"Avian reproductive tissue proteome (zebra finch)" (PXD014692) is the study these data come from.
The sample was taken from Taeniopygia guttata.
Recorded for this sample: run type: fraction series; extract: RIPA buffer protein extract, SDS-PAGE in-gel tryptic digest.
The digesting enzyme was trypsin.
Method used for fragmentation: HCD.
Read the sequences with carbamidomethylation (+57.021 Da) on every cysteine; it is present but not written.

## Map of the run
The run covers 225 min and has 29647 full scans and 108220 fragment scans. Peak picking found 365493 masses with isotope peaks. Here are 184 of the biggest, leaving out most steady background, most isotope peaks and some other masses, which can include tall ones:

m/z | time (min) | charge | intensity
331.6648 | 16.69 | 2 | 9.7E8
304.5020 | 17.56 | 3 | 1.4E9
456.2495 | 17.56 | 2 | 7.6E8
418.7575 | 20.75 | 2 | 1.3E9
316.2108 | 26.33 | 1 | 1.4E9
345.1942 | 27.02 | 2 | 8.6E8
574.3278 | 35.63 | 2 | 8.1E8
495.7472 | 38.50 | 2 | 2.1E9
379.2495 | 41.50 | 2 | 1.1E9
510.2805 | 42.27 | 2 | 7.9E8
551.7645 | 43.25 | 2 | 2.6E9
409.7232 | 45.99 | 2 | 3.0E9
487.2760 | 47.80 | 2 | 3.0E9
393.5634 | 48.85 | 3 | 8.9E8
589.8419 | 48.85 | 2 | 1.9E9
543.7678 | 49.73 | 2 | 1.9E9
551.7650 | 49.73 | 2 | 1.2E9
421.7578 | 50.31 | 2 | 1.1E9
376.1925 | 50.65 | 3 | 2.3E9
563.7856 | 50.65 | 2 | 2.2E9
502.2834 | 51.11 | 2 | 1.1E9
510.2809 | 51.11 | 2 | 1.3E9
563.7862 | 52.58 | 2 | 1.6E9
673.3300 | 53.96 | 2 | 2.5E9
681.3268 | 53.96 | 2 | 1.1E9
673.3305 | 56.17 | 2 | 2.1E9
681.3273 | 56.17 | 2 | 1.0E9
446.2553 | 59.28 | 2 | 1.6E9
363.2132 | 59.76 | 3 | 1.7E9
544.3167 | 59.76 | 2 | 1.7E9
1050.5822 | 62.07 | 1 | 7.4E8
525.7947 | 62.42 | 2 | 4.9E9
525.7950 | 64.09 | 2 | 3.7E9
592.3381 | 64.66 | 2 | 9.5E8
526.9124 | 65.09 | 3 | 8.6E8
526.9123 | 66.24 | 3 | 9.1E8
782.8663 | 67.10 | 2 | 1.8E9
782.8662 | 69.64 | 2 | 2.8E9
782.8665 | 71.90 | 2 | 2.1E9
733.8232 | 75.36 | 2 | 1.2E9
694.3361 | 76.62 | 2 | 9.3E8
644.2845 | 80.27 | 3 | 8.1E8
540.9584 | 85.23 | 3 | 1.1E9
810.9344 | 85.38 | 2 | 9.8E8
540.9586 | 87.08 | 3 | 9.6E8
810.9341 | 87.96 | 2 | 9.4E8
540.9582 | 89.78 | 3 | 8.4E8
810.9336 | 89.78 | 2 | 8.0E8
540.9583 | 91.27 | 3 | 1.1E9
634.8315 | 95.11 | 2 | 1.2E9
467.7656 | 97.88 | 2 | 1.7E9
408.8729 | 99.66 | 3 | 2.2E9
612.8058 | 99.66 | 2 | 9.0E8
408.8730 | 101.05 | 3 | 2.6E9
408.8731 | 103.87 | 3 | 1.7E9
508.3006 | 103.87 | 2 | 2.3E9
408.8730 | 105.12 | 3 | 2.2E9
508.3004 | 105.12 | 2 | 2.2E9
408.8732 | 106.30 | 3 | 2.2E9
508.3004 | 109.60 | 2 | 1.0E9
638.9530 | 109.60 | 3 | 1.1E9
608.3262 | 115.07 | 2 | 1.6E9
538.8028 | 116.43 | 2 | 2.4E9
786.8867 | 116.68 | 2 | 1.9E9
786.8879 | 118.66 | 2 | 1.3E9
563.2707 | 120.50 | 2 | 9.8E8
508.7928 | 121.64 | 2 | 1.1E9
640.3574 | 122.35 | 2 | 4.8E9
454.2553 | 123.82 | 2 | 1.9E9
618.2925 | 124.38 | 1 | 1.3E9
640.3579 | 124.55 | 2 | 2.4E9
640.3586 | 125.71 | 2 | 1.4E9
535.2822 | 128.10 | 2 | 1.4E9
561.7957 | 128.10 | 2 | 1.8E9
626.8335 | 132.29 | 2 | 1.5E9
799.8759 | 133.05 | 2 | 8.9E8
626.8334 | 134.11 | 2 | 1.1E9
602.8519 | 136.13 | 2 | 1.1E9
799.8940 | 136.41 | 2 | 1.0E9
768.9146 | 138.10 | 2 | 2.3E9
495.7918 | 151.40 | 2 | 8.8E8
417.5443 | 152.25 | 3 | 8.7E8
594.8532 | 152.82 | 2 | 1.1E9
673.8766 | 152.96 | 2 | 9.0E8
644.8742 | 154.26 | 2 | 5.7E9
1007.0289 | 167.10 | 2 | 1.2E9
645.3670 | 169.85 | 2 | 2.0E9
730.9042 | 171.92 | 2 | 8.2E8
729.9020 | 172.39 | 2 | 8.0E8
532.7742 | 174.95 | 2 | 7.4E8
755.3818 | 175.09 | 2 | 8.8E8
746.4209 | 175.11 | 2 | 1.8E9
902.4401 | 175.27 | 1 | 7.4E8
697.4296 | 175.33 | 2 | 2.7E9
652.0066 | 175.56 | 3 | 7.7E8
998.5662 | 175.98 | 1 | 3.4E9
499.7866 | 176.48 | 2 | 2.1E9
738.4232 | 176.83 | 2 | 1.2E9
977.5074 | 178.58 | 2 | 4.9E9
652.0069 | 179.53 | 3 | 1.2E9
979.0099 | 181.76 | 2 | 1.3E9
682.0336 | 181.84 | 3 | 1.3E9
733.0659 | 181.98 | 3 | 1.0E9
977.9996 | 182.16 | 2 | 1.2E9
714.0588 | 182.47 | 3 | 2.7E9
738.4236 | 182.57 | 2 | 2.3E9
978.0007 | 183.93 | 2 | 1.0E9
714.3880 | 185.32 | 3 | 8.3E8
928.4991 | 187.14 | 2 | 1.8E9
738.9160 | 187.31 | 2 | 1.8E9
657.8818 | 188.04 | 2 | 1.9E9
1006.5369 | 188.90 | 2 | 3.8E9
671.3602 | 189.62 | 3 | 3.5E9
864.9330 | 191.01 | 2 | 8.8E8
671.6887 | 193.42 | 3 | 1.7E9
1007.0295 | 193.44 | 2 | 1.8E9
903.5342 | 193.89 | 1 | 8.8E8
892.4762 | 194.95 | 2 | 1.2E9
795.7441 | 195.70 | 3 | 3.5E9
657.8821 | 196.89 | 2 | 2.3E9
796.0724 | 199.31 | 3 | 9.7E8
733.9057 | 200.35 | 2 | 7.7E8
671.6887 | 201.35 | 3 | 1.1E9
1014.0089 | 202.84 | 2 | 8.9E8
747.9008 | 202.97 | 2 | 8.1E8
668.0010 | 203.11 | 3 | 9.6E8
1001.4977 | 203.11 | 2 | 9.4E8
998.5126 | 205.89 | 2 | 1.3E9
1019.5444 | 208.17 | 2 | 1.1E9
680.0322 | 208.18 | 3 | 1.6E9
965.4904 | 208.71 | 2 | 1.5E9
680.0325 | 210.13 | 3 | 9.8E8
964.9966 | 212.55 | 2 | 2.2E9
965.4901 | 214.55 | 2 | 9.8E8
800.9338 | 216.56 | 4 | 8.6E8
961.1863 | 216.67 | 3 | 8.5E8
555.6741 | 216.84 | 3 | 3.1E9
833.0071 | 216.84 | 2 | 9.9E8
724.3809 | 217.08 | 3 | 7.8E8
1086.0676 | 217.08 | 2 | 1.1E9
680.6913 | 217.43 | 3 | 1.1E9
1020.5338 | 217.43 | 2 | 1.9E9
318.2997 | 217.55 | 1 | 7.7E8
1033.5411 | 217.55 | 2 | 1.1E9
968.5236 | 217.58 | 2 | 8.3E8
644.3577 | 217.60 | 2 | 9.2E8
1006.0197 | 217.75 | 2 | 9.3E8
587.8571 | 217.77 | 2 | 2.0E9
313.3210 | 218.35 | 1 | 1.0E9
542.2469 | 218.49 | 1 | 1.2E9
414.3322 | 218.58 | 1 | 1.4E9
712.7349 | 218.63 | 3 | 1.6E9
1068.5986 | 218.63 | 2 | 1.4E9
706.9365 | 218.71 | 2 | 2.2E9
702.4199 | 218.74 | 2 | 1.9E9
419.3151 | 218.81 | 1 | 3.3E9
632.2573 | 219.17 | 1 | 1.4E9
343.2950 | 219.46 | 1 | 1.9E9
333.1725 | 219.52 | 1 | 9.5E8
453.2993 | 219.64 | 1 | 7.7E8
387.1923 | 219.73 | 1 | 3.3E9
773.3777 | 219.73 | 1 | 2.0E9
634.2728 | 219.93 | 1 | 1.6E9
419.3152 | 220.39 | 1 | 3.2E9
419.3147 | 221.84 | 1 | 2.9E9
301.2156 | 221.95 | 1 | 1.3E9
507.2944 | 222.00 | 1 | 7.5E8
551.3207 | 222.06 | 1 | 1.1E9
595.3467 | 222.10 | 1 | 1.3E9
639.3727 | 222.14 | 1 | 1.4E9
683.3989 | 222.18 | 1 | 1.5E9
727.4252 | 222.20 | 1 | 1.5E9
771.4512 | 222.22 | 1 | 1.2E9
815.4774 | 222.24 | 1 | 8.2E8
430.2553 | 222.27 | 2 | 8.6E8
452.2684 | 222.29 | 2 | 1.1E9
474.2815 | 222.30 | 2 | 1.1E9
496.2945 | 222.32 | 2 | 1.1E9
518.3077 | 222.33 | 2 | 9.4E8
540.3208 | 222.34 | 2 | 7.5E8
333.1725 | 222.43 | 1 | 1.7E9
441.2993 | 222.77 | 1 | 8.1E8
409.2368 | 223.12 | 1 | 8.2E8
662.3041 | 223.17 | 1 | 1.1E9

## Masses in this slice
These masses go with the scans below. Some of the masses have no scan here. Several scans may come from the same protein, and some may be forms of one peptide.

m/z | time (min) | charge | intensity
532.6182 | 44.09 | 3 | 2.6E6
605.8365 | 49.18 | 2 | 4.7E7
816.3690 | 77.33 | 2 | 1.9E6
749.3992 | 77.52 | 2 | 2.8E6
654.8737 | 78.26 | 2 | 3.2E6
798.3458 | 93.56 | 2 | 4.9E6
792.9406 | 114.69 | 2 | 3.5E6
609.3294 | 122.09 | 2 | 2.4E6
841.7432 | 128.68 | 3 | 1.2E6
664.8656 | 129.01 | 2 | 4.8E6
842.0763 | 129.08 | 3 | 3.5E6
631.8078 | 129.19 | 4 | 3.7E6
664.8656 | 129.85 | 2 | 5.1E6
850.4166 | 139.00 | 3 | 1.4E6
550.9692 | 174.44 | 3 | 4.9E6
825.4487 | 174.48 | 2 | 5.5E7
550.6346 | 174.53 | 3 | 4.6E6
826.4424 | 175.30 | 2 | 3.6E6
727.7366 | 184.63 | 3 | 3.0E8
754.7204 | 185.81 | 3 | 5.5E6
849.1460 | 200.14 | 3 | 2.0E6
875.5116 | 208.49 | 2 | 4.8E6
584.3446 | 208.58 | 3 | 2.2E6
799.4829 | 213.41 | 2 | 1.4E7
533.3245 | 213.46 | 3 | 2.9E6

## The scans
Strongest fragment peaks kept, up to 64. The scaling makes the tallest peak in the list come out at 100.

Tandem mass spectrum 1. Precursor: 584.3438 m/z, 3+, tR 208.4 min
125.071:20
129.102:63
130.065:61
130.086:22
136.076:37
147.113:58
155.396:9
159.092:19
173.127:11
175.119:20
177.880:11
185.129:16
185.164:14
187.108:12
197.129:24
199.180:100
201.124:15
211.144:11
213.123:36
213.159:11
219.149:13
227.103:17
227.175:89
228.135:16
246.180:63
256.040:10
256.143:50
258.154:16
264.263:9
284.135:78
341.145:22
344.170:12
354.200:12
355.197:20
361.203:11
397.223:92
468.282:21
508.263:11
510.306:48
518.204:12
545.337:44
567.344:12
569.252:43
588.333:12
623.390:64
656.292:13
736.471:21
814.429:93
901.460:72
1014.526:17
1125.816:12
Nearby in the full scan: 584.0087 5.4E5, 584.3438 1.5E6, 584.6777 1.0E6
Proposed sequence: ILIPWLLSPENLDVK isolated at M+1 (0.99)
From: Atlastin-1 (ATL1, H0ZSF5)
Fragment matches:
* 129.102 = y1-H2O
* 130.086 = y1-NH3
* 147.113 = y1
* 159.092 = immonium W
* 199.180 = a2
* 227.175 = b2
* 246.180 = y2
* 341.145 = internal PEN
* 361.203 = y3
* 397.223 = internal IPW
* 510.306 = internal LIPW
* 569.252 = internal PENLD
* 588.333 = y5
* 623.390 = b5
* 736.471 = b6
* 814.429 = y7
* 901.460 = y8

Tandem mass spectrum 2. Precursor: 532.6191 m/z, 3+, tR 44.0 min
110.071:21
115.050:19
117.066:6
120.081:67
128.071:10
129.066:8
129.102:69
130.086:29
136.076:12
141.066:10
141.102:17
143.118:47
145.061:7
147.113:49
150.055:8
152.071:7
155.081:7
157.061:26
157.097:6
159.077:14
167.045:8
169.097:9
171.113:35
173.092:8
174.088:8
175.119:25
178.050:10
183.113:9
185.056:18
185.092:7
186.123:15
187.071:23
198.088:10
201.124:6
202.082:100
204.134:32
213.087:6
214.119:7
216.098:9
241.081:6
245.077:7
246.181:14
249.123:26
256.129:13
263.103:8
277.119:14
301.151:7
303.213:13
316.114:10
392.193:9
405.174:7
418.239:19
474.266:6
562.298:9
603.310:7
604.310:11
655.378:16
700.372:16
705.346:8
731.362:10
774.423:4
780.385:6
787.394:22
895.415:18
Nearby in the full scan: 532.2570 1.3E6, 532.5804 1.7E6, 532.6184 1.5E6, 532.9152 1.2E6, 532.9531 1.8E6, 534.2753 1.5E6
Proposed sequence: not identified

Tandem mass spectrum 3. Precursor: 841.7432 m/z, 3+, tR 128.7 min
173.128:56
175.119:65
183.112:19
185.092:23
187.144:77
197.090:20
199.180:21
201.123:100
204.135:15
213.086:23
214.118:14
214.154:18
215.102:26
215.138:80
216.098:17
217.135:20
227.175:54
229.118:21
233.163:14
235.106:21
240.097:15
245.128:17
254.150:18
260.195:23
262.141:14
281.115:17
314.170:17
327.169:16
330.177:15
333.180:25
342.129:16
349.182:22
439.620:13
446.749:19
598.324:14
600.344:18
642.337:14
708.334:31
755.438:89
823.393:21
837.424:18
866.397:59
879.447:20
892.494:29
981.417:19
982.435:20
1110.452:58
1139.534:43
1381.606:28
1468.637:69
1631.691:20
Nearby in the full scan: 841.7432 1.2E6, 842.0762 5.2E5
Proposed sequence: RGDVLTLHYSGTLEDGTPFDSSR (0.90)
From: peptidylprolyl isomerase (FKBP2, A0A674HMQ9)
Fragment matches:
* 175.119 = y1
* 245.128 = y2-NH3
* 349.182 = y3
* 446.749 = b8++
* 708.334 = y6
* 755.438 = b7
* 866.397 = y8
* 892.494 = b8
* 981.417 = y9
* 1110.452 = y10
* 1381.606 = y13
* 1468.637 = y14
* 1631.691 = y15

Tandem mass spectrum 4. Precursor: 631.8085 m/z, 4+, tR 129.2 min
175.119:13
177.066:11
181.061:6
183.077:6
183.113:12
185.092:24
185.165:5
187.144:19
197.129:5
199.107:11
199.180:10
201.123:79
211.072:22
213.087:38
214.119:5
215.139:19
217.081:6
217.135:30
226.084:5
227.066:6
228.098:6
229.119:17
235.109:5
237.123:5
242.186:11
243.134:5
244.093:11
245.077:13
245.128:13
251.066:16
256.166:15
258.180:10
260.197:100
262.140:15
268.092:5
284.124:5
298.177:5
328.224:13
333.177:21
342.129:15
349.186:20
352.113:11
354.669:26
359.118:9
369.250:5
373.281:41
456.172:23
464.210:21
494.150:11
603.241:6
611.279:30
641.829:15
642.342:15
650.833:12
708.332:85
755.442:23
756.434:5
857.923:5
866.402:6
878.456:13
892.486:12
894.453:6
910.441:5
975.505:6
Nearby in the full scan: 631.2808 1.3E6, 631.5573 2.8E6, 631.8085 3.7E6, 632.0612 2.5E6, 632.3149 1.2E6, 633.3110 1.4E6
Proposed sequence: RGDVLTLHYSGTLEDGTPFDSSR isolated at M+1 (0.90)
From: peptidylprolyl isomerase (FKBP2, A0A674HMQ9)
Fragment matches:
* 175.119 = y1
* 245.128 = y2-NH3
* 328.224 = internal LTL
* 349.186 = y3
* 354.669 = y6++
* 464.210 = y4
* 611.279 = y5
* 641.829 = b12-H2O++
* 650.833 = b12++
* 708.332 = y6
* 755.442 = b7
* 857.923 = b16++
* 866.402 = y8

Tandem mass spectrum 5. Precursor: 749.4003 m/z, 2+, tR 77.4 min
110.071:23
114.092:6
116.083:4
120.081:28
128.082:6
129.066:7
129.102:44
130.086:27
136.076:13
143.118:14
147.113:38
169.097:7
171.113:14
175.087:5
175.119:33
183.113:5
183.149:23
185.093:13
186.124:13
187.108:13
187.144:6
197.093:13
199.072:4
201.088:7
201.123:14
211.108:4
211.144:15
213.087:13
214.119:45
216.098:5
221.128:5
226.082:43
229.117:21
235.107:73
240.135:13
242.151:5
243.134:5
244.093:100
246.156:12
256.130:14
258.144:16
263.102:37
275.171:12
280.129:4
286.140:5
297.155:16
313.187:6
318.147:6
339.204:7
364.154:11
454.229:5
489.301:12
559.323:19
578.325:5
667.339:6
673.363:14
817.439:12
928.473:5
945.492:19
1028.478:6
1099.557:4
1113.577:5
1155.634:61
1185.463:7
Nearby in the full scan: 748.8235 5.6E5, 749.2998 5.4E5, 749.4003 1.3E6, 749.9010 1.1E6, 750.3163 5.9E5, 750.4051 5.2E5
Proposed sequence: ENVPLQDNVTLQK (0.99)
From: Kinesin-like protein (KIF2C, A0A674GNA9)
Fragment matches:
* 129.102 = y1-H2O
* 130.086 = y1-NH3
* 147.113 = y1
* 216.098 = a2
* 226.082 = b2-H2O
* 244.093 = b2
* 258.144 = y2-NH3
* 275.171 = y2
* 339.204 = internal PLQ
* 454.229 = internal PLQD
* 489.301 = y4
* 578.325 = y10++
* 667.339 = internal PLQDNV
* 817.439 = y7
* 928.473 = y8-NH3
* 945.492 = y8
* 1155.634 = y10

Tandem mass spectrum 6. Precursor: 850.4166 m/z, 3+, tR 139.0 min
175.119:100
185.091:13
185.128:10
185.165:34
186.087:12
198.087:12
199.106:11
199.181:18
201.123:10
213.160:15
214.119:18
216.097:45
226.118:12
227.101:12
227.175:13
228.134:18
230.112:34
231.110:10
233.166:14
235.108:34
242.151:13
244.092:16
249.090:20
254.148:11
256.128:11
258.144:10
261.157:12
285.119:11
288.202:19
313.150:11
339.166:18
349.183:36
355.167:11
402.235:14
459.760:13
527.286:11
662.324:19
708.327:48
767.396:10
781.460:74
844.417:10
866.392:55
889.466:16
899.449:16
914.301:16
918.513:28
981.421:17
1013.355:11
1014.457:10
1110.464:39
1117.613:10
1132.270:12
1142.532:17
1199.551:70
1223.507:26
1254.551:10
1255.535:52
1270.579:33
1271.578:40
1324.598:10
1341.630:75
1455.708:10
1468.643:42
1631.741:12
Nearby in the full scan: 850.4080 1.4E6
Proposed sequence: [+26.0157]-RGDVLTLHYSGTLEDGTPFDSSR (0.40)
From: peptidylprolyl isomerase (FKBP2, A0A674HMQ9), if the peptide is right
Fragment matches:
* 175.119 = y1
* 256.128 = internal GTP
* 349.183 = y3
* 355.167 = b3
* 459.760 = b8++
* 708.327 = y6
* 781.460 = b7
* 844.417 = precursor-H2O+++
* 866.392 = y8
* 918.513 = b8
* 981.421 = y9
* 1110.464 = y10
* 1324.598 = y12
* 1468.643 = y14
* 1631.741 = y15

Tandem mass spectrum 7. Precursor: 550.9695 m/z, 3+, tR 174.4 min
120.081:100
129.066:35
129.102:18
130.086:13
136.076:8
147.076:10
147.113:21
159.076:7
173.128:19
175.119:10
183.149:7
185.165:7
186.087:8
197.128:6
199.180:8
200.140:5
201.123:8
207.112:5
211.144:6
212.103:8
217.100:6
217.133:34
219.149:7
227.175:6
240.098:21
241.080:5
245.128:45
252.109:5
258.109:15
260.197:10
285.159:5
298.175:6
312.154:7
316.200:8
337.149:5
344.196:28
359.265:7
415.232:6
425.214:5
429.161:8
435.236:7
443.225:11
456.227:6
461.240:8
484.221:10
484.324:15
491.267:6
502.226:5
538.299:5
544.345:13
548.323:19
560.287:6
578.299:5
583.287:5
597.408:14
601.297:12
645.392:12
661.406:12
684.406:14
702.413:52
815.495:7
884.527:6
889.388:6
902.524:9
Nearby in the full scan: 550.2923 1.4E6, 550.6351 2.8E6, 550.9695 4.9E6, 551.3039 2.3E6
Proposed sequence: EQPFVFSLGTGQVIK isolated at M+1 (0.99)
From: peptidylprolyl isomerase (FKBP2, A0A674HMQ9)
Fragment matches:
* 120.081 = immonium F
* 129.102 = y1-H2O
* 130.086 = y1-NH3
* 147.113 = y1
* 159.076 = internal GT
* 173.128 = internal SL-CO
* 186.087 = internal GQ
* 201.123 = internal SL
* 217.133 = internal PF-CO
* 240.098 = b2-H2O
* 241.080 = b2-NH3
* 245.128 = internal PF
* 258.109 = b2
* 260.197 = y2
* 337.149 = b3-H2O
* 344.196 = internal PFV
* 359.265 = y3
* 484.221 = b4-H2O
* 491.267 = internal PFVF
* 502.226 = b4
* 544.345 = y5
* 578.299 = internal PFVFS
* 583.287 = b5-H2O
* 601.297 = b5
* 645.392 = y6
* 684.406 = y7-H2O
* 702.413 = y7
* 815.495 = y8
* 884.527 = y9-H2O
* 902.524 = y9

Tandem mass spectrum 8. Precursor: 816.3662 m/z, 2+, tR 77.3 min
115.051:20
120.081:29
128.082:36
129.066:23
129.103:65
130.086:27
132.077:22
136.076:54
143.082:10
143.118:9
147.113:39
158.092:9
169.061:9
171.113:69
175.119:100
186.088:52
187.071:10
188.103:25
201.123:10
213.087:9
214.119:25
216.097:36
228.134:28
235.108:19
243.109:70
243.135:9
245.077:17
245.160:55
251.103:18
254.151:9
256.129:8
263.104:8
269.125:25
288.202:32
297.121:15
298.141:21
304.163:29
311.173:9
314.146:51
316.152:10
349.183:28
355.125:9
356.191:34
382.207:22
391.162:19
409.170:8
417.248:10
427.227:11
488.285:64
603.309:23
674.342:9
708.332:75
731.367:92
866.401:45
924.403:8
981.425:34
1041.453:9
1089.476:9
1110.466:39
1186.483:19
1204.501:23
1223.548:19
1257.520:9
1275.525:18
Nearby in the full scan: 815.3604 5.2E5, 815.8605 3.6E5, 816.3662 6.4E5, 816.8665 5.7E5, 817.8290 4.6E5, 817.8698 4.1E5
Against scan 3, the neutral mass is about 891.49 Da lighter. Recurring here: scan 3's y1, y3, y6, y8, y9 and y10.
Proposed sequence: YSGTLEDGTPFDSSR (0.99)
From: peptidylprolyl isomerase (FKBP2, A0A674HMQ9)
Fragment matches:
* 120.081 = immonium F
* 136.076 = immonium Y
* 158.092 = y1-NH3
* 175.119 = y1
* 251.103 = b2
* 256.129 = internal GTP
* 349.183 = y3
* 391.162 = b4-H2O
* 409.170 = b4
* 708.332 = y6
* 866.401 = y8
* 924.403 = b9
* 981.425 = y9
* 1110.466 = y10
* 1223.548 = y11

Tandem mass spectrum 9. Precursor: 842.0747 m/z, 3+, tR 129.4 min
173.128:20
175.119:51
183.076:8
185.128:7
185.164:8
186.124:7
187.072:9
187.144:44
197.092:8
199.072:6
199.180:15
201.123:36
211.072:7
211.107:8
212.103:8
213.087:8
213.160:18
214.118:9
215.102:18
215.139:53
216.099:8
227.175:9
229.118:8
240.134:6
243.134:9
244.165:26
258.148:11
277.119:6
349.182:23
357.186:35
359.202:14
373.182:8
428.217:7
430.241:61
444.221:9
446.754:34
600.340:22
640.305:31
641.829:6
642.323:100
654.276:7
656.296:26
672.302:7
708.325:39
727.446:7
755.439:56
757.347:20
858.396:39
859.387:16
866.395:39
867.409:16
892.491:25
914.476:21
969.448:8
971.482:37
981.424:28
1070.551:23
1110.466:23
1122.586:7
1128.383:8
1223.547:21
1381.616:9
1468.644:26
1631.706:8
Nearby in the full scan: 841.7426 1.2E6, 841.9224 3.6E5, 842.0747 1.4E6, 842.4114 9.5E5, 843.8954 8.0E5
Proposed sequence: RGDVLTLHYSGTLEDGTPFDSSR isolated at M+1 (0.99)
From: peptidylprolyl isomerase (FKBP2, A0A674HMQ9)
Fragment matches:
* 175.119 = y1
* 349.182 = y3
* 428.217 = b4
* 446.754 = b8++
* 641.829 = b12-H2O++
* 642.323 = b12-NH3++
* 708.325 = y6
* 727.446 = a7
* 755.439 = b7
* 866.395 = y8
* 892.491 = b8
* 981.424 = y9
* 1110.466 = y10
* 1223.547 = y11
* 1381.616 = y13
* 1468.644 = y14
* 1631.706 = y15

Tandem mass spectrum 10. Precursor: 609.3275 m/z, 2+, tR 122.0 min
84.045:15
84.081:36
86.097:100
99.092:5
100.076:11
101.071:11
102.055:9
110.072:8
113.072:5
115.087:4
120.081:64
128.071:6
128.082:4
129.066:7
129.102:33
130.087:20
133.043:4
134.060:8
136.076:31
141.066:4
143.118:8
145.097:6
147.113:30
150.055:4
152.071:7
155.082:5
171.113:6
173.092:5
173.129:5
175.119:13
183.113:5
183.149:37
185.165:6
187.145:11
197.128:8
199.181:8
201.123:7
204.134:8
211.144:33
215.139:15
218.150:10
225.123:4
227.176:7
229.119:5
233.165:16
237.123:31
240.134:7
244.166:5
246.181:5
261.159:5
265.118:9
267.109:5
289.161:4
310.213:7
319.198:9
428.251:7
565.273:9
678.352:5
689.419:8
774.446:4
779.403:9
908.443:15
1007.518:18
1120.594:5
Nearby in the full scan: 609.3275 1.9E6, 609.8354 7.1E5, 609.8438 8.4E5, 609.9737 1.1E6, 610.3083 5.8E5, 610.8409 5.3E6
Proposed sequence: PLVETIFEGGR (0.99)
From: Kinesin-like protein (KIF2C, A0A674GNA9)
Fragment matches:
* 84.045 = immonium E-H2O
* 86.097 = immonium L/I
* 102.055 = immonium E
* 120.081 = immonium F
* 175.119 = y1
* 183.149 = a2
* 211.144 = b2
* 289.161 = y3
* 310.213 = b3
* 565.273 = y5
* 678.352 = y6
* 779.403 = y7
* 908.443 = y8
* 1007.518 = y9
* 1120.594 = y10

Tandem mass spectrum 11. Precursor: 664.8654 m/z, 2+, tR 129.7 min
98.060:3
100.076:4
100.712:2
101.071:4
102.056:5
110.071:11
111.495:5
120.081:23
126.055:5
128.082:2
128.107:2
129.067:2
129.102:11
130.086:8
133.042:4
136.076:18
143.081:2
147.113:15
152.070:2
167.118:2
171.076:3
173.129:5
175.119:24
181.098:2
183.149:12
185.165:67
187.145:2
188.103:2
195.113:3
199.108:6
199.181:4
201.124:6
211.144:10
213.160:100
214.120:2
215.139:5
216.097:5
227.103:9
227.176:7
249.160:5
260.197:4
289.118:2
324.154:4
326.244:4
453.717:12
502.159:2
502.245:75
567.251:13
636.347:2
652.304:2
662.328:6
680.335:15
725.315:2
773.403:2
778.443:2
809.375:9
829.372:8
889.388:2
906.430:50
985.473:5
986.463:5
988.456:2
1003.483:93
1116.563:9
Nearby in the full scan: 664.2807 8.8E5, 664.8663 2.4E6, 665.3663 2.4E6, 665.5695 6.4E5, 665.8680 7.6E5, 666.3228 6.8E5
Proposed sequence: LVIPPELGYGDR (0.99)
From: peptidylprolyl isomerase (FKBP2, A0A674HMQ9)
Fragment matches:
* 102.056 = immonium E
* 136.076 = immonium Y
* 167.118 = internal PP-CO
* 175.119 = y1
* 183.149 = internal IP-CO
* 185.165 = a2
* 195.113 = internal PP
* 199.108 = internal PE-CO
* 211.144 = internal IP
* 213.160 = b2
* 227.103 = internal PE
* 324.154 = internal PPE
* 326.244 = b3
* 453.717 = y8++
* 502.245 = y9++
* 567.251 = y5
* 662.328 = y6-H2O
* 680.335 = y6
* 809.375 = y7
* 906.430 = y8
* 985.473 = y9-H2O
* 986.463 = y9-NH3
* 1003.483 = y9
* 1116.563 = y10

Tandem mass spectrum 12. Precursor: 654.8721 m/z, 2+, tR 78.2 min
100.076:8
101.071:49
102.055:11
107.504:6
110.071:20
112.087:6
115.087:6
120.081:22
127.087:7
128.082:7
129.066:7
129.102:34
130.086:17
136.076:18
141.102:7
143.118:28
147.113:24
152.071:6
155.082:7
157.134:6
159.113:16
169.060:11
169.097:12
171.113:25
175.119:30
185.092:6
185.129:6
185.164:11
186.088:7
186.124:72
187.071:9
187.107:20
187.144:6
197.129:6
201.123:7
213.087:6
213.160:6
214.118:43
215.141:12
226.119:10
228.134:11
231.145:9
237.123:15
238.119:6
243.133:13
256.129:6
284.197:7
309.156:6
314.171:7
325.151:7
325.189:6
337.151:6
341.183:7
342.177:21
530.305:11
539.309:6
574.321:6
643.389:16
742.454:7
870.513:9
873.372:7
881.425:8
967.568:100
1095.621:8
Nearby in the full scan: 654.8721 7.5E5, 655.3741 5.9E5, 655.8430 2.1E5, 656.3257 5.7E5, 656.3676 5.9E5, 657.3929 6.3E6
Proposed sequence: NVQPGAVINIQR (0.99)
From: Kinesin-like protein (KIF2C, A0A674GNA9)
Fragment matches:
* 101.071 = immonium Q
* 112.087 = immonium R-NH3
* 175.119 = y1
* 186.124 = a2
* 214.118 = b2
* 226.119 = internal PGA
* 228.134 = internal GAV
* 284.197 = internal AVI
* 325.151 = b3-NH3
* 325.189 = internal VQP
* 342.177 = b3
* 530.305 = y4
* 643.389 = y5
* 742.454 = y6
* 870.513 = y8
* 967.568 = y9
* 1095.621 = y10

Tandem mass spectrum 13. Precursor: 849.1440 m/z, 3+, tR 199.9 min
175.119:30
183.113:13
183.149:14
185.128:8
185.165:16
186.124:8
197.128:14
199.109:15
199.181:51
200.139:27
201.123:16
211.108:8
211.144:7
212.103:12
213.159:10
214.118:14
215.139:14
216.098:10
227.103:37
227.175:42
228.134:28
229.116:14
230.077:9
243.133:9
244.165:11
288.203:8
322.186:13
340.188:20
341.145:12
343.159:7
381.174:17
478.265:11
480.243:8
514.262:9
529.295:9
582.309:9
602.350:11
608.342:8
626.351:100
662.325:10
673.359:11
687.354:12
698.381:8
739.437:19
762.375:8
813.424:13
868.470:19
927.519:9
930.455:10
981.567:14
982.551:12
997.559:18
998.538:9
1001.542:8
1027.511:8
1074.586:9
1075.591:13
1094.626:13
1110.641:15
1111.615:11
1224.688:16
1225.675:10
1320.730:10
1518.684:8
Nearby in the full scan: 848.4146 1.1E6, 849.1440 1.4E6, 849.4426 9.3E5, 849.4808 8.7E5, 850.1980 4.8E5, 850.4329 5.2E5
Proposed sequence: ELDIKDVIAINPELLELPPADVK isolated at M+1 (0.95)
From: Kinesin-like protein (KIF2C, A0A674GNA9)
Fragment matches:
* 215.139 = a2
* 243.133 = b2
* 340.188 = internal PEL
* 341.145 = internal NPE
* 381.174 = internal PPAD
* 480.243 = internal PPADV
* 529.295 = y5
* 582.309 = b5-NH3
* 608.342 = y6-H2O
* 626.351 = y6
* 739.437 = y7
* 813.424 = b7
* 868.470 = y8
* 981.567 = y9
* 997.559 = b9
* 1094.626 = y10
* 1110.641 = b10
* 1224.688 = b11
* 1320.730 = y12

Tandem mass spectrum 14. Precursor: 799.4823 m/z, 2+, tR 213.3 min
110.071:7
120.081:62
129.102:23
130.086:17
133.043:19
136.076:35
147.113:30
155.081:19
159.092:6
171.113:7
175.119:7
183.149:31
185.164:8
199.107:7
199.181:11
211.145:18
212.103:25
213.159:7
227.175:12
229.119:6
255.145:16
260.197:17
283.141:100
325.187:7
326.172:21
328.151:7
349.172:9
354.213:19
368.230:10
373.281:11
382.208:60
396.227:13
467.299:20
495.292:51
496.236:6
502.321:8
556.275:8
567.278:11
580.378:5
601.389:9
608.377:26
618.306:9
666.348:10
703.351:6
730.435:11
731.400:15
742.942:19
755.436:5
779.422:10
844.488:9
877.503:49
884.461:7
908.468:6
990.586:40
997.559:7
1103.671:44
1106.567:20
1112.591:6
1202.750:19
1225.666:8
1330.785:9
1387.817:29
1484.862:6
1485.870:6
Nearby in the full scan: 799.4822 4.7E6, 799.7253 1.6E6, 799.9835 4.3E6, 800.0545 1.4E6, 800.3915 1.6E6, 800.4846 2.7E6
Proposed sequence: IPGGAVLIFEVELLK (0.99)
From: peptidylprolyl isomerase (FKBP2, A0A674HMQ9)
Fragment matches:
* 120.081 = immonium F
* 129.102 = y1-H2O
* 130.086 = y1-NH3
* 147.113 = y1
* 155.081 = internal PG
* 171.113 = internal AV
* 183.149 = a2
* 185.164 = internal VL-CO
* 199.181 = internal LI-CO
* 211.145 = b2
* 212.103 = internal PGG
* 213.159 = internal VL
* 227.175 = internal LI
* 229.119 = internal EV
* 260.197 = y2
* 283.141 = internal PGGA
* 325.187 = b4
* 368.230 = a5
* 373.281 = y3
* 382.208 = internal PGGAV
* 396.227 = b5
* 467.299 = a6
* 495.292 = b6
* 502.321 = y4
* 580.378 = a7
* 601.389 = y5
* 608.377 = b7
* 730.435 = y6
* 742.942 = y14++
* 877.503 = y7
* 990.586 = y8
* 1103.671 = y9
* 1202.750 = y10
* 1330.785 = y12
* 1387.817 = y13
* 1484.862 = y14
* 1485.870 = y14 isotope

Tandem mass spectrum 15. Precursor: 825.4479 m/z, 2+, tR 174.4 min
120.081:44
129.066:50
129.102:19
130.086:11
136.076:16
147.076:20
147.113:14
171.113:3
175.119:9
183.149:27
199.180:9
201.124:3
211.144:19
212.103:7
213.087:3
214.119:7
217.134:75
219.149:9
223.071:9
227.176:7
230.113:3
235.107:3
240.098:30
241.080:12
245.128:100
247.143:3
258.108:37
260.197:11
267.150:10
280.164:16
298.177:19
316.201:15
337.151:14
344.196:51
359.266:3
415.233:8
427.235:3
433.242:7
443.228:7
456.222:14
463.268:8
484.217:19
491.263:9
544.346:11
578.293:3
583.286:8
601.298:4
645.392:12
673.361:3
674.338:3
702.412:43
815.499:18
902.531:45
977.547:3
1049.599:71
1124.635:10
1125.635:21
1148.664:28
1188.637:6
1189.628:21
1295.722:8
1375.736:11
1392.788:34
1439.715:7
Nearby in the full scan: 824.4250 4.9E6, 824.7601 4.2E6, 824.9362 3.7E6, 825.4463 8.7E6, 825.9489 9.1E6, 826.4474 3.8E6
Proposed sequence: EQPFVFSLGTGQVIK (0.99)
From: peptidylprolyl isomerase (FKBP2, A0A674HMQ9)
Fragment matches:
* 120.081 = immonium F
* 129.102 = y1-H2O
* 130.086 = y1-NH3
* 147.113 = y1
* 171.113 = internal LG
* 201.124 = internal SL
* 217.134 = internal PF-CO
* 219.149 = internal FV-CO
* 230.113 = a2
* 235.107 = internal FS
* 240.098 = b2-H2O
* 241.080 = b2-NH3
* 245.128 = internal PF
* 247.143 = internal FV
* 258.108 = b2
* 260.197 = y2
* 337.151 = b3-H2O
* 344.196 = internal PFV
* 359.266 = y3
* 484.217 = b4-H2O
* 491.263 = internal PFVF
* 544.346 = y5
* 578.293 = internal PFVFS
* 583.286 = b5-H2O
* 601.298 = b5
* 645.392 = y6
* 702.412 = y7
* 815.499 = y8
* 902.531 = y9
* 1049.599 = y10
* 1148.664 = y11
* 1392.788 = y13

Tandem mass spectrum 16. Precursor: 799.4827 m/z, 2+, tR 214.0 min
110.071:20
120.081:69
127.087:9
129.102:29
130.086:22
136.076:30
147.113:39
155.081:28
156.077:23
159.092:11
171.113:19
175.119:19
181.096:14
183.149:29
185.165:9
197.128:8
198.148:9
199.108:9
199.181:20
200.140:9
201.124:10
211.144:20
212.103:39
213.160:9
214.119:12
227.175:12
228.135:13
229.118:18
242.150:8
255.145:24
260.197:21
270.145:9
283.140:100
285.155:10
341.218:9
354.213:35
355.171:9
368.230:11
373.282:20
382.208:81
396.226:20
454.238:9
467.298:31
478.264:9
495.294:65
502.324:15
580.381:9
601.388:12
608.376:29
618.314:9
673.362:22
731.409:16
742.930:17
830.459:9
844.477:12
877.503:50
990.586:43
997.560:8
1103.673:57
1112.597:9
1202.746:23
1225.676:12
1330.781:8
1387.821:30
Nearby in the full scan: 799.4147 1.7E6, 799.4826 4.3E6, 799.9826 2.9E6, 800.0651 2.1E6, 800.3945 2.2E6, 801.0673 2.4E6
Same precursor as scan 14. Recurring here: that scan's y3, y4, y5, y7, y8, y9, y10 and y13.
Proposed sequence: IPGGAVLIFEVELLK (0.99)
From: peptidylprolyl isomerase (FKBP2, A0A674HMQ9)
Fragment matches:
* 120.081 = immonium F
* 127.087 = internal PG-CO
* 129.102 = y1-H2O
* 130.086 = y1-NH3
* 147.113 = y1
* 155.081 = internal PG
* 171.113 = internal AV
* 183.149 = a2
* 185.165 = internal VL-CO
* 199.181 = internal LI-CO
* 201.124 = internal EV-CO
* 211.144 = b2
* 212.103 = internal PGG
* 213.160 = internal VL
* 227.175 = internal LI
* 228.135 = internal GAV
* 229.118 = internal EV
* 260.197 = y2
* 283.140 = internal PGGA
* 285.155 = internal GGAV
* 341.218 = internal GAVL
* 368.230 = a5
* 373.282 = y3
* 382.208 = internal PGGAV
* 396.226 = b5
* 467.298 = a6
* 495.294 = b6
* 502.324 = y4
* 580.381 = a7
* 601.388 = y5
* 608.376 = b7
* 877.503 = y7
* 990.586 = y8
* 997.560 = b10
* 1103.673 = y9
* 1202.746 = y10
* 1225.676 = b12
* 1387.821 = y13

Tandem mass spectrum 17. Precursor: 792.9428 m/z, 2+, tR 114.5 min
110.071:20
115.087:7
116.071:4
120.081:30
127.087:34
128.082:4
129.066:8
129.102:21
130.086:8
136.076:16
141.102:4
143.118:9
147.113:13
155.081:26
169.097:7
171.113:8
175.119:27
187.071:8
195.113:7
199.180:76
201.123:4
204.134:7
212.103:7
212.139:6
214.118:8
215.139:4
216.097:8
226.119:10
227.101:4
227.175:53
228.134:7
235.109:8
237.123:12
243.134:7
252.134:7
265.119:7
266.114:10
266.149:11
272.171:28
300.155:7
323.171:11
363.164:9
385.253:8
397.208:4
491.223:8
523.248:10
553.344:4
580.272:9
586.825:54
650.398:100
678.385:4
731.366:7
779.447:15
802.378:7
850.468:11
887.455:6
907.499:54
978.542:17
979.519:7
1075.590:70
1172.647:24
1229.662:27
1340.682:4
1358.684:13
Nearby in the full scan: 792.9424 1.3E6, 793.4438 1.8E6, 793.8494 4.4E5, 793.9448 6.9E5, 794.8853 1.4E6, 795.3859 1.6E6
Proposed sequence: LLEGPPAGAEPPALPR (0.99)
From: 2-aminoethanethiol dioxygenase (A0A674GI29)
Fragment matches:
* 127.087 = internal GP-CO
* 129.066 = internal AG
* 141.102 = internal PA-CO
* 155.081 = internal GP
* 169.097 = internal PA
* 175.119 = y1
* 187.071 = internal EG
* 195.113 = internal PP
* 199.180 = a2
* 215.139 = internal LE-CO
* 226.119 = internal PAG
* 227.101 = internal EP
* 227.175 = b2
* 243.134 = internal LE
* 252.134 = internal GPP
* 266.149 = internal PPA
* 272.171 = y2
* 300.155 = internal LEG
* 323.171 = internal GPPA
* 385.253 = y3
* 397.208 = internal LEGP
* 523.248 = internal PPAGAE
* 553.344 = y5
* 586.825 = y12++
* 650.398 = y6
* 678.385 = b7
* 779.447 = y7
* 907.499 = y9
* 978.542 = y10
* 1075.590 = y11
* 1172.647 = y12
* 1229.662 = y13
* 1340.682 = y14-H2O

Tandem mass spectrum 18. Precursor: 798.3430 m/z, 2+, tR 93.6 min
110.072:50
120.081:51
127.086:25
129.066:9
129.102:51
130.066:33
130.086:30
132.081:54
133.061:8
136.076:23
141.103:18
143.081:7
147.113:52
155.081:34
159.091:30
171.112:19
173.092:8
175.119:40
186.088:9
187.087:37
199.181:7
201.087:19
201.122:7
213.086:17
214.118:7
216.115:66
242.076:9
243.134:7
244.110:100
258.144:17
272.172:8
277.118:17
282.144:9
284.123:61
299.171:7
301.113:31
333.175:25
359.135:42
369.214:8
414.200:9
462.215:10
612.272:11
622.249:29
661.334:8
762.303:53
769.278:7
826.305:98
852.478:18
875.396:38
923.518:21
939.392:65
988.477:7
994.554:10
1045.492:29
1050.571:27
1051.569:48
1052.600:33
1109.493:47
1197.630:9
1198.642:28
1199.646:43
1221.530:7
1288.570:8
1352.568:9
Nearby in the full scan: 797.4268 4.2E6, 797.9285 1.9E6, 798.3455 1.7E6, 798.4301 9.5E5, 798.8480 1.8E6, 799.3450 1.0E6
Proposed sequence: GWDQGLLGM[+15.9949]CEGEK (0.99)
From: peptidylprolyl isomerase (FKBP2, A0A674HMQ9)
Fragment matches:
* 129.102 = y1-H2O
* 130.086 = y1-NH3
* 147.113 = y1
* 159.091 = immonium W
* 216.115 = a2
* 244.110 = b2
* 258.144 = y2-H2O
* 299.171 = internal QGL
* 301.113 = internal DQG
* 333.175 = y3
* 359.135 = b3
* 414.200 = internal DQGL
* 462.215 = y4
* 622.249 = y5
* 762.303 = y7-CH4SO
* 769.278 = y6
* 826.305 = y7
* 875.396 = y8-CH4SO
* 939.392 = y8
* 988.477 = y9-CH4SO
* 1045.492 = y10-CH4SO
* 1109.493 = y10
* 1352.568 = y12

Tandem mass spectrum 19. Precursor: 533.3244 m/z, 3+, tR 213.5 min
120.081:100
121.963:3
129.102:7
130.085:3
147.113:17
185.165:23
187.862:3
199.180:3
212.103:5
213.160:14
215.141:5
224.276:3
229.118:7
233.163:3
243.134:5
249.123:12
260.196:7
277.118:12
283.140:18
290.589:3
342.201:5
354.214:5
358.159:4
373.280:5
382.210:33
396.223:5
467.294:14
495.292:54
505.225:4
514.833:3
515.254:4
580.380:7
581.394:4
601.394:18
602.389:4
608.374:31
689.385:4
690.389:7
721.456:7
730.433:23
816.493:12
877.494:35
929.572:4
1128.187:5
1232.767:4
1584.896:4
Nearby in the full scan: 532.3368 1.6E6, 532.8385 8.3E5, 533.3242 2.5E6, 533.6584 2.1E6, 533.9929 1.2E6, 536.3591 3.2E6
Same neutral mass as scan 16, in a different charge state. Shared peaks include scan 16's b5, b6, b7, y1, y2, y3, y5 and y7.
Proposed sequence: IPGGAVLIFEVELLK (0.99)
From: peptidylprolyl isomerase (FKBP2, A0A674HMQ9)
Fragment matches:
* 120.081 = immonium F
* 129.102 = y1-H2O
* 130.085 = y1-NH3
* 147.113 = y1
* 185.165 = internal VL-CO
* 212.103 = internal PGG
* 213.160 = internal VL
* 229.118 = internal EV
* 243.134 = internal EL
* 249.123 = internal FE-CO
* 260.196 = y2
* 277.118 = internal FE
* 283.140 = internal PGGA
* 342.201 = internal VEL
* 358.159 = internal EVE
* 373.280 = y3
* 382.210 = internal PGGAV
* 396.223 = b5
* 467.294 = a6
* 495.292 = b6
* 505.225 = internal FEVE
* 580.380 = a7
* 601.394 = y5
* 608.374 = b7
* 721.456 = b8
* 730.433 = y6
* 877.494 = y7

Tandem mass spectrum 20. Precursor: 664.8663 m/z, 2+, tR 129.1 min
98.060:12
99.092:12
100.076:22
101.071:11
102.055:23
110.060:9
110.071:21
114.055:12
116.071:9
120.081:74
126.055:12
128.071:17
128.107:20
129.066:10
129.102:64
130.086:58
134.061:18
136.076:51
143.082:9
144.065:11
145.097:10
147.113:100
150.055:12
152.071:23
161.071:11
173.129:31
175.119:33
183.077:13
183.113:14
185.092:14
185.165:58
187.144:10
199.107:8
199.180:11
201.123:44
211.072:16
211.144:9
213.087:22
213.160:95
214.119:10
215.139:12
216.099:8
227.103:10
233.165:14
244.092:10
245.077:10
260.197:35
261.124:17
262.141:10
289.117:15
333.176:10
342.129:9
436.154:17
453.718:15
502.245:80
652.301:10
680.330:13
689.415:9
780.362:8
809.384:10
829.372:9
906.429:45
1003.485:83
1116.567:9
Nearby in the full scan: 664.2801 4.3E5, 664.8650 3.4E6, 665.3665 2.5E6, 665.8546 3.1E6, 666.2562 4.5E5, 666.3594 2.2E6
Same precursor as scan 11. Shared peaks include scan 11's y1, y6, y7, y8, y8++, y9, y9++ and y10.
Proposed sequence: LVIPPELGYGDR (0.99)
From: peptidylprolyl isomerase (FKBP2, A0A674HMQ9)
Fragment matches:
* 102.055 = immonium E
* 136.076 = immonium Y
* 175.119 = y1
* 185.165 = a2
* 213.160 = b2
* 453.718 = y8++
* 502.245 = y9++
* 680.330 = y6
* 809.384 = y7
* 906.429 = y8
* 1003.485 = y9
* 1116.567 = y10

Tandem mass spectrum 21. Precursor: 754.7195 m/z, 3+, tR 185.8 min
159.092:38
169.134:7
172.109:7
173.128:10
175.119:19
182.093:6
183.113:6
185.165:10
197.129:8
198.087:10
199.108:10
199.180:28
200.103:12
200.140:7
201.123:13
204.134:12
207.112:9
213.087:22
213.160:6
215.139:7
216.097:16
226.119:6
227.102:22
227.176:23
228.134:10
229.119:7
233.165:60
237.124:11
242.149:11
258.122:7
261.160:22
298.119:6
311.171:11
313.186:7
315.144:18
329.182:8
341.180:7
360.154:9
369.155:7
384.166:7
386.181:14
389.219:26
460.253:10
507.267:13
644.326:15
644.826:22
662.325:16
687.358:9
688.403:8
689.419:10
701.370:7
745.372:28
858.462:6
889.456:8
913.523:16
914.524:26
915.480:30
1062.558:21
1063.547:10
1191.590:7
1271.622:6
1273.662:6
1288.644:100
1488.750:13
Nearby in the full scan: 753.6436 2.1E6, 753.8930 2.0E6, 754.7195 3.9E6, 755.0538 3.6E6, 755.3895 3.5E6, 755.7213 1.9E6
Proposed sequence: FIQAWQSLPEFGITHFNAR (0.99)
From: FERM domain containing kindlin 2 (FERMT2, A0A674GZ17)
Fragment matches:
* 159.092 = immonium W
* 172.109 = internal QA-CO
* 173.128 = internal SL-CO
* 175.119 = y1
* 183.113 = internal SL-H2O
* 197.129 = internal IT-H2O
* 198.087 = internal QS-H2O
* 199.108 = internal PE-CO
* 200.103 = internal QA
* 201.123 = internal SL
* 215.139 = internal IT
* 216.097 = internal QS
* 227.102 = internal PE
* 233.165 = a2
* 242.149 = internal IQ
* 258.122 = internal AW
* 261.160 = b2
* 311.171 = internal QSL-H2O
* 313.186 = internal IQA
* 315.144 = internal WQ
* 329.182 = internal QSL
* 386.181 = internal QAW
* 389.219 = b3
* 460.253 = b4
* 507.267 = y4
* 644.326 = y5
* 644.826 = y11++
* 701.370 = y12++
* 745.372 = y6
* 858.462 = y7
* 915.480 = y8
* 1062.558 = y9
* 1191.590 = y10
* 1271.622 = y11-NH3
* 1288.644 = y11
* 1488.750 = y13

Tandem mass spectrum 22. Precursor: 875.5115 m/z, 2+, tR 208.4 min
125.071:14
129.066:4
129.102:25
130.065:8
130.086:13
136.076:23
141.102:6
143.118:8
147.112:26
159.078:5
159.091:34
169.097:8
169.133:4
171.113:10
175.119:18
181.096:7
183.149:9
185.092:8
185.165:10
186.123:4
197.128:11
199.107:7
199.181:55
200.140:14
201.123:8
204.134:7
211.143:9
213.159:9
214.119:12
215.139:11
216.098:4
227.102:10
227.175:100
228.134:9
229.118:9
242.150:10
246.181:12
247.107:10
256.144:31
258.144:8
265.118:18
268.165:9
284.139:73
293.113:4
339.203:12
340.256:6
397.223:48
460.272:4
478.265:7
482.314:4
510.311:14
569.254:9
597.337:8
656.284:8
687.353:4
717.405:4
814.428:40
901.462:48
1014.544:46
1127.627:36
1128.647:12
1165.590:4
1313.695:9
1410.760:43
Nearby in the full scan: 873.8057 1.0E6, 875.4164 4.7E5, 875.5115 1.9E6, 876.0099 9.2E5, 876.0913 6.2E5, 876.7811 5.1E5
Proposed sequence: ILIPWLLSPENLDVK (0.99)
From: Atlastin-1 (ATL1, H0ZSF5)
Fragment matches:
* 129.102 = y1-H2O
* 130.086 = y1-NH3
* 147.112 = y1
* 159.091 = immonium W
* 183.149 = internal IP-CO
* 185.092 = internal SP
* 199.107 = internal PE-CO
* 199.181 = a2
* 200.140 = internal NL-CO
* 201.123 = internal LS
* 211.143 = internal IP
* 227.102 = internal PE
* 227.175 = b2
* 228.134 = internal NL
* 229.118 = internal LD
* 246.181 = y2
* 256.144 = internal PW-CO
* 284.139 = internal PW
* 340.256 = b3
* 397.223 = internal IPW
* 569.254 = internal PENLD
* 597.337 = internal PWLLS
* 814.428 = y7
* 901.462 = y8
* 1014.544 = y9
* 1127.627 = y10
* 1313.695 = y11
* 1410.760 = y12

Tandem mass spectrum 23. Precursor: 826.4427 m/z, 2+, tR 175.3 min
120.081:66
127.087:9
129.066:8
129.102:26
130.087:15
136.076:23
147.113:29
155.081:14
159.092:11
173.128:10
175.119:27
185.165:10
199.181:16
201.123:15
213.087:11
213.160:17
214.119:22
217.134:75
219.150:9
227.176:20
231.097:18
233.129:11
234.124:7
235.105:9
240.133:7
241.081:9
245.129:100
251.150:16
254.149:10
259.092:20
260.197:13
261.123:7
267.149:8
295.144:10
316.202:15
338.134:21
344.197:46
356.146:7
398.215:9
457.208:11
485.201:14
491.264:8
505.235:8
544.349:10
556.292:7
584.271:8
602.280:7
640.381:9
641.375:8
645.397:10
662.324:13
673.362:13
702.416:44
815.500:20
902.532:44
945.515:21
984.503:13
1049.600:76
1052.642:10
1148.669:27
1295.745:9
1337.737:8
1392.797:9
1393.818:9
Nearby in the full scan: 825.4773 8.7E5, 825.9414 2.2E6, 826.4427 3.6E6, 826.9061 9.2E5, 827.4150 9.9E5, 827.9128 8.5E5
Proposed sequence: EQ[+0.9840]PFVFSLGTGQVIK isolated at M+1 (0.90)
From: peptidylprolyl isomerase (FKBP2, A0A674HMQ9)
Fragment matches:
* 120.081 = immonium F
* 129.102 = y1-H2O
* 130.087 = y1-NH3
* 147.113 = y1
* 173.128 = internal SL-CO
* 185.165 = internal VI-CO
* 201.123 = internal SL
* 213.160 = internal VI
* 217.134 = internal PF-CO
* 231.097 = a2
* 241.081 = b2-H2O
* 245.129 = internal PF
* 259.092 = b2
* 260.197 = y2
* 338.134 = b3-H2O
* 344.197 = internal PFV
* 356.146 = b3
* 485.201 = b4-H2O
* 491.264 = internal PFVF
* 544.349 = y5
* 584.271 = b5-H2O
* 602.280 = b5
* 645.397 = y6
* 702.416 = y7
* 815.500 = y8
* 902.532 = y9
* 1049.600 = y10
* 1148.669 = y11
* 1295.745 = y12
* 1392.797 = y13

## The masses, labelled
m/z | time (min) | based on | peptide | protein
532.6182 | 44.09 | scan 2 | unknown | -
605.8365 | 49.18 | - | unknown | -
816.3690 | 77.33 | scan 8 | YSGTLEDGTPFDSSR | FKBP2
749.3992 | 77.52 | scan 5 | ENVPLQDNVTLQK | KIF2C
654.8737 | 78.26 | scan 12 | NVQPGAVINIQR | KIF2C
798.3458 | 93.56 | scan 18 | GWDQGLLGM[+15.9949]CEGEK | FKBP2
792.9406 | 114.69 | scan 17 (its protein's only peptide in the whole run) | LLEGPPAGAEPPALPR | 2-aminoethanethiol dioxygenase (A0A674GI29) (rests on one peptide)
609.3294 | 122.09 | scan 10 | PLVETIFEGGR | KIF2C
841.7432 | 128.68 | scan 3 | RGDVLTLHYSGTLEDGTPFDSSR | FKBP2
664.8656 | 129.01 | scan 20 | LVIPPELGYGDR | FKBP2
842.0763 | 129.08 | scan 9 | RGDVLTLHYSGTLEDGTPFDSSR isolated at M+1 | FKBP2
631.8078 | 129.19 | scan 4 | RGDVLTLHYSGTLEDGTPFDSSR isolated at M+1 | FKBP2
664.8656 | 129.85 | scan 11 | LVIPPELGYGDR | FKBP2
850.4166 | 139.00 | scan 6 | [+26.0157]-RGDVLTLHYSGTLEDGTPFDSSR (only a guess) | FKBP2, if the peptide is right
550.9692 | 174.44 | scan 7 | EQPFVFSLGTGQVIK isolated at M+1 | FKBP2
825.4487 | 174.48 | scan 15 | EQPFVFSLGTGQVIK | FKBP2
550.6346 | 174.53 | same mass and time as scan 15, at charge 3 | EQPFVFSLGTGQVIK | FKBP2
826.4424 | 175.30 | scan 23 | EQ[+0.9840]PFVFSLGTGQVIK isolated at M+1 | FKBP2
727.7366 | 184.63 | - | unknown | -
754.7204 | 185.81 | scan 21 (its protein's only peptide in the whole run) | FIQAWQSLPEFGITHFNAR | FERMT2 (rests on one peptide)
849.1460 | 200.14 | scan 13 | ELDIKDVIAINPELLELPPADVK isolated at M+1 | KIF2C
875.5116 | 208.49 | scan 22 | ILIPWLLSPENLDVK | ATL1
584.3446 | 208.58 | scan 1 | ILIPWLLSPENLDVK isolated at M+1 | ATL1
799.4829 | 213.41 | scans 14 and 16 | IPGGAVLIFEVELLK | FKBP2
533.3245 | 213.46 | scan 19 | IPGGAVLIFEVELLK | FKBP2

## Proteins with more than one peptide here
- Scans 3, 4, 7, 8, 9, 11, 14, 15, 16, 18, 19, 20 and 23: 6 peptides of peptidylprolyl isomerase (FKBP2, A0A674HMQ9). These scans cover residues 44-66, 69-97, 100-111 and 117-131 of its 138 residues. Scan 6 may belong here too.
- Scans 5, 10, 12 and 13: 4 peptides of Kinesin-like protein (KIF2C, A0A674GNA9). These scans cover residues 8-19, 53-88 and 326-336 of its 743 residues.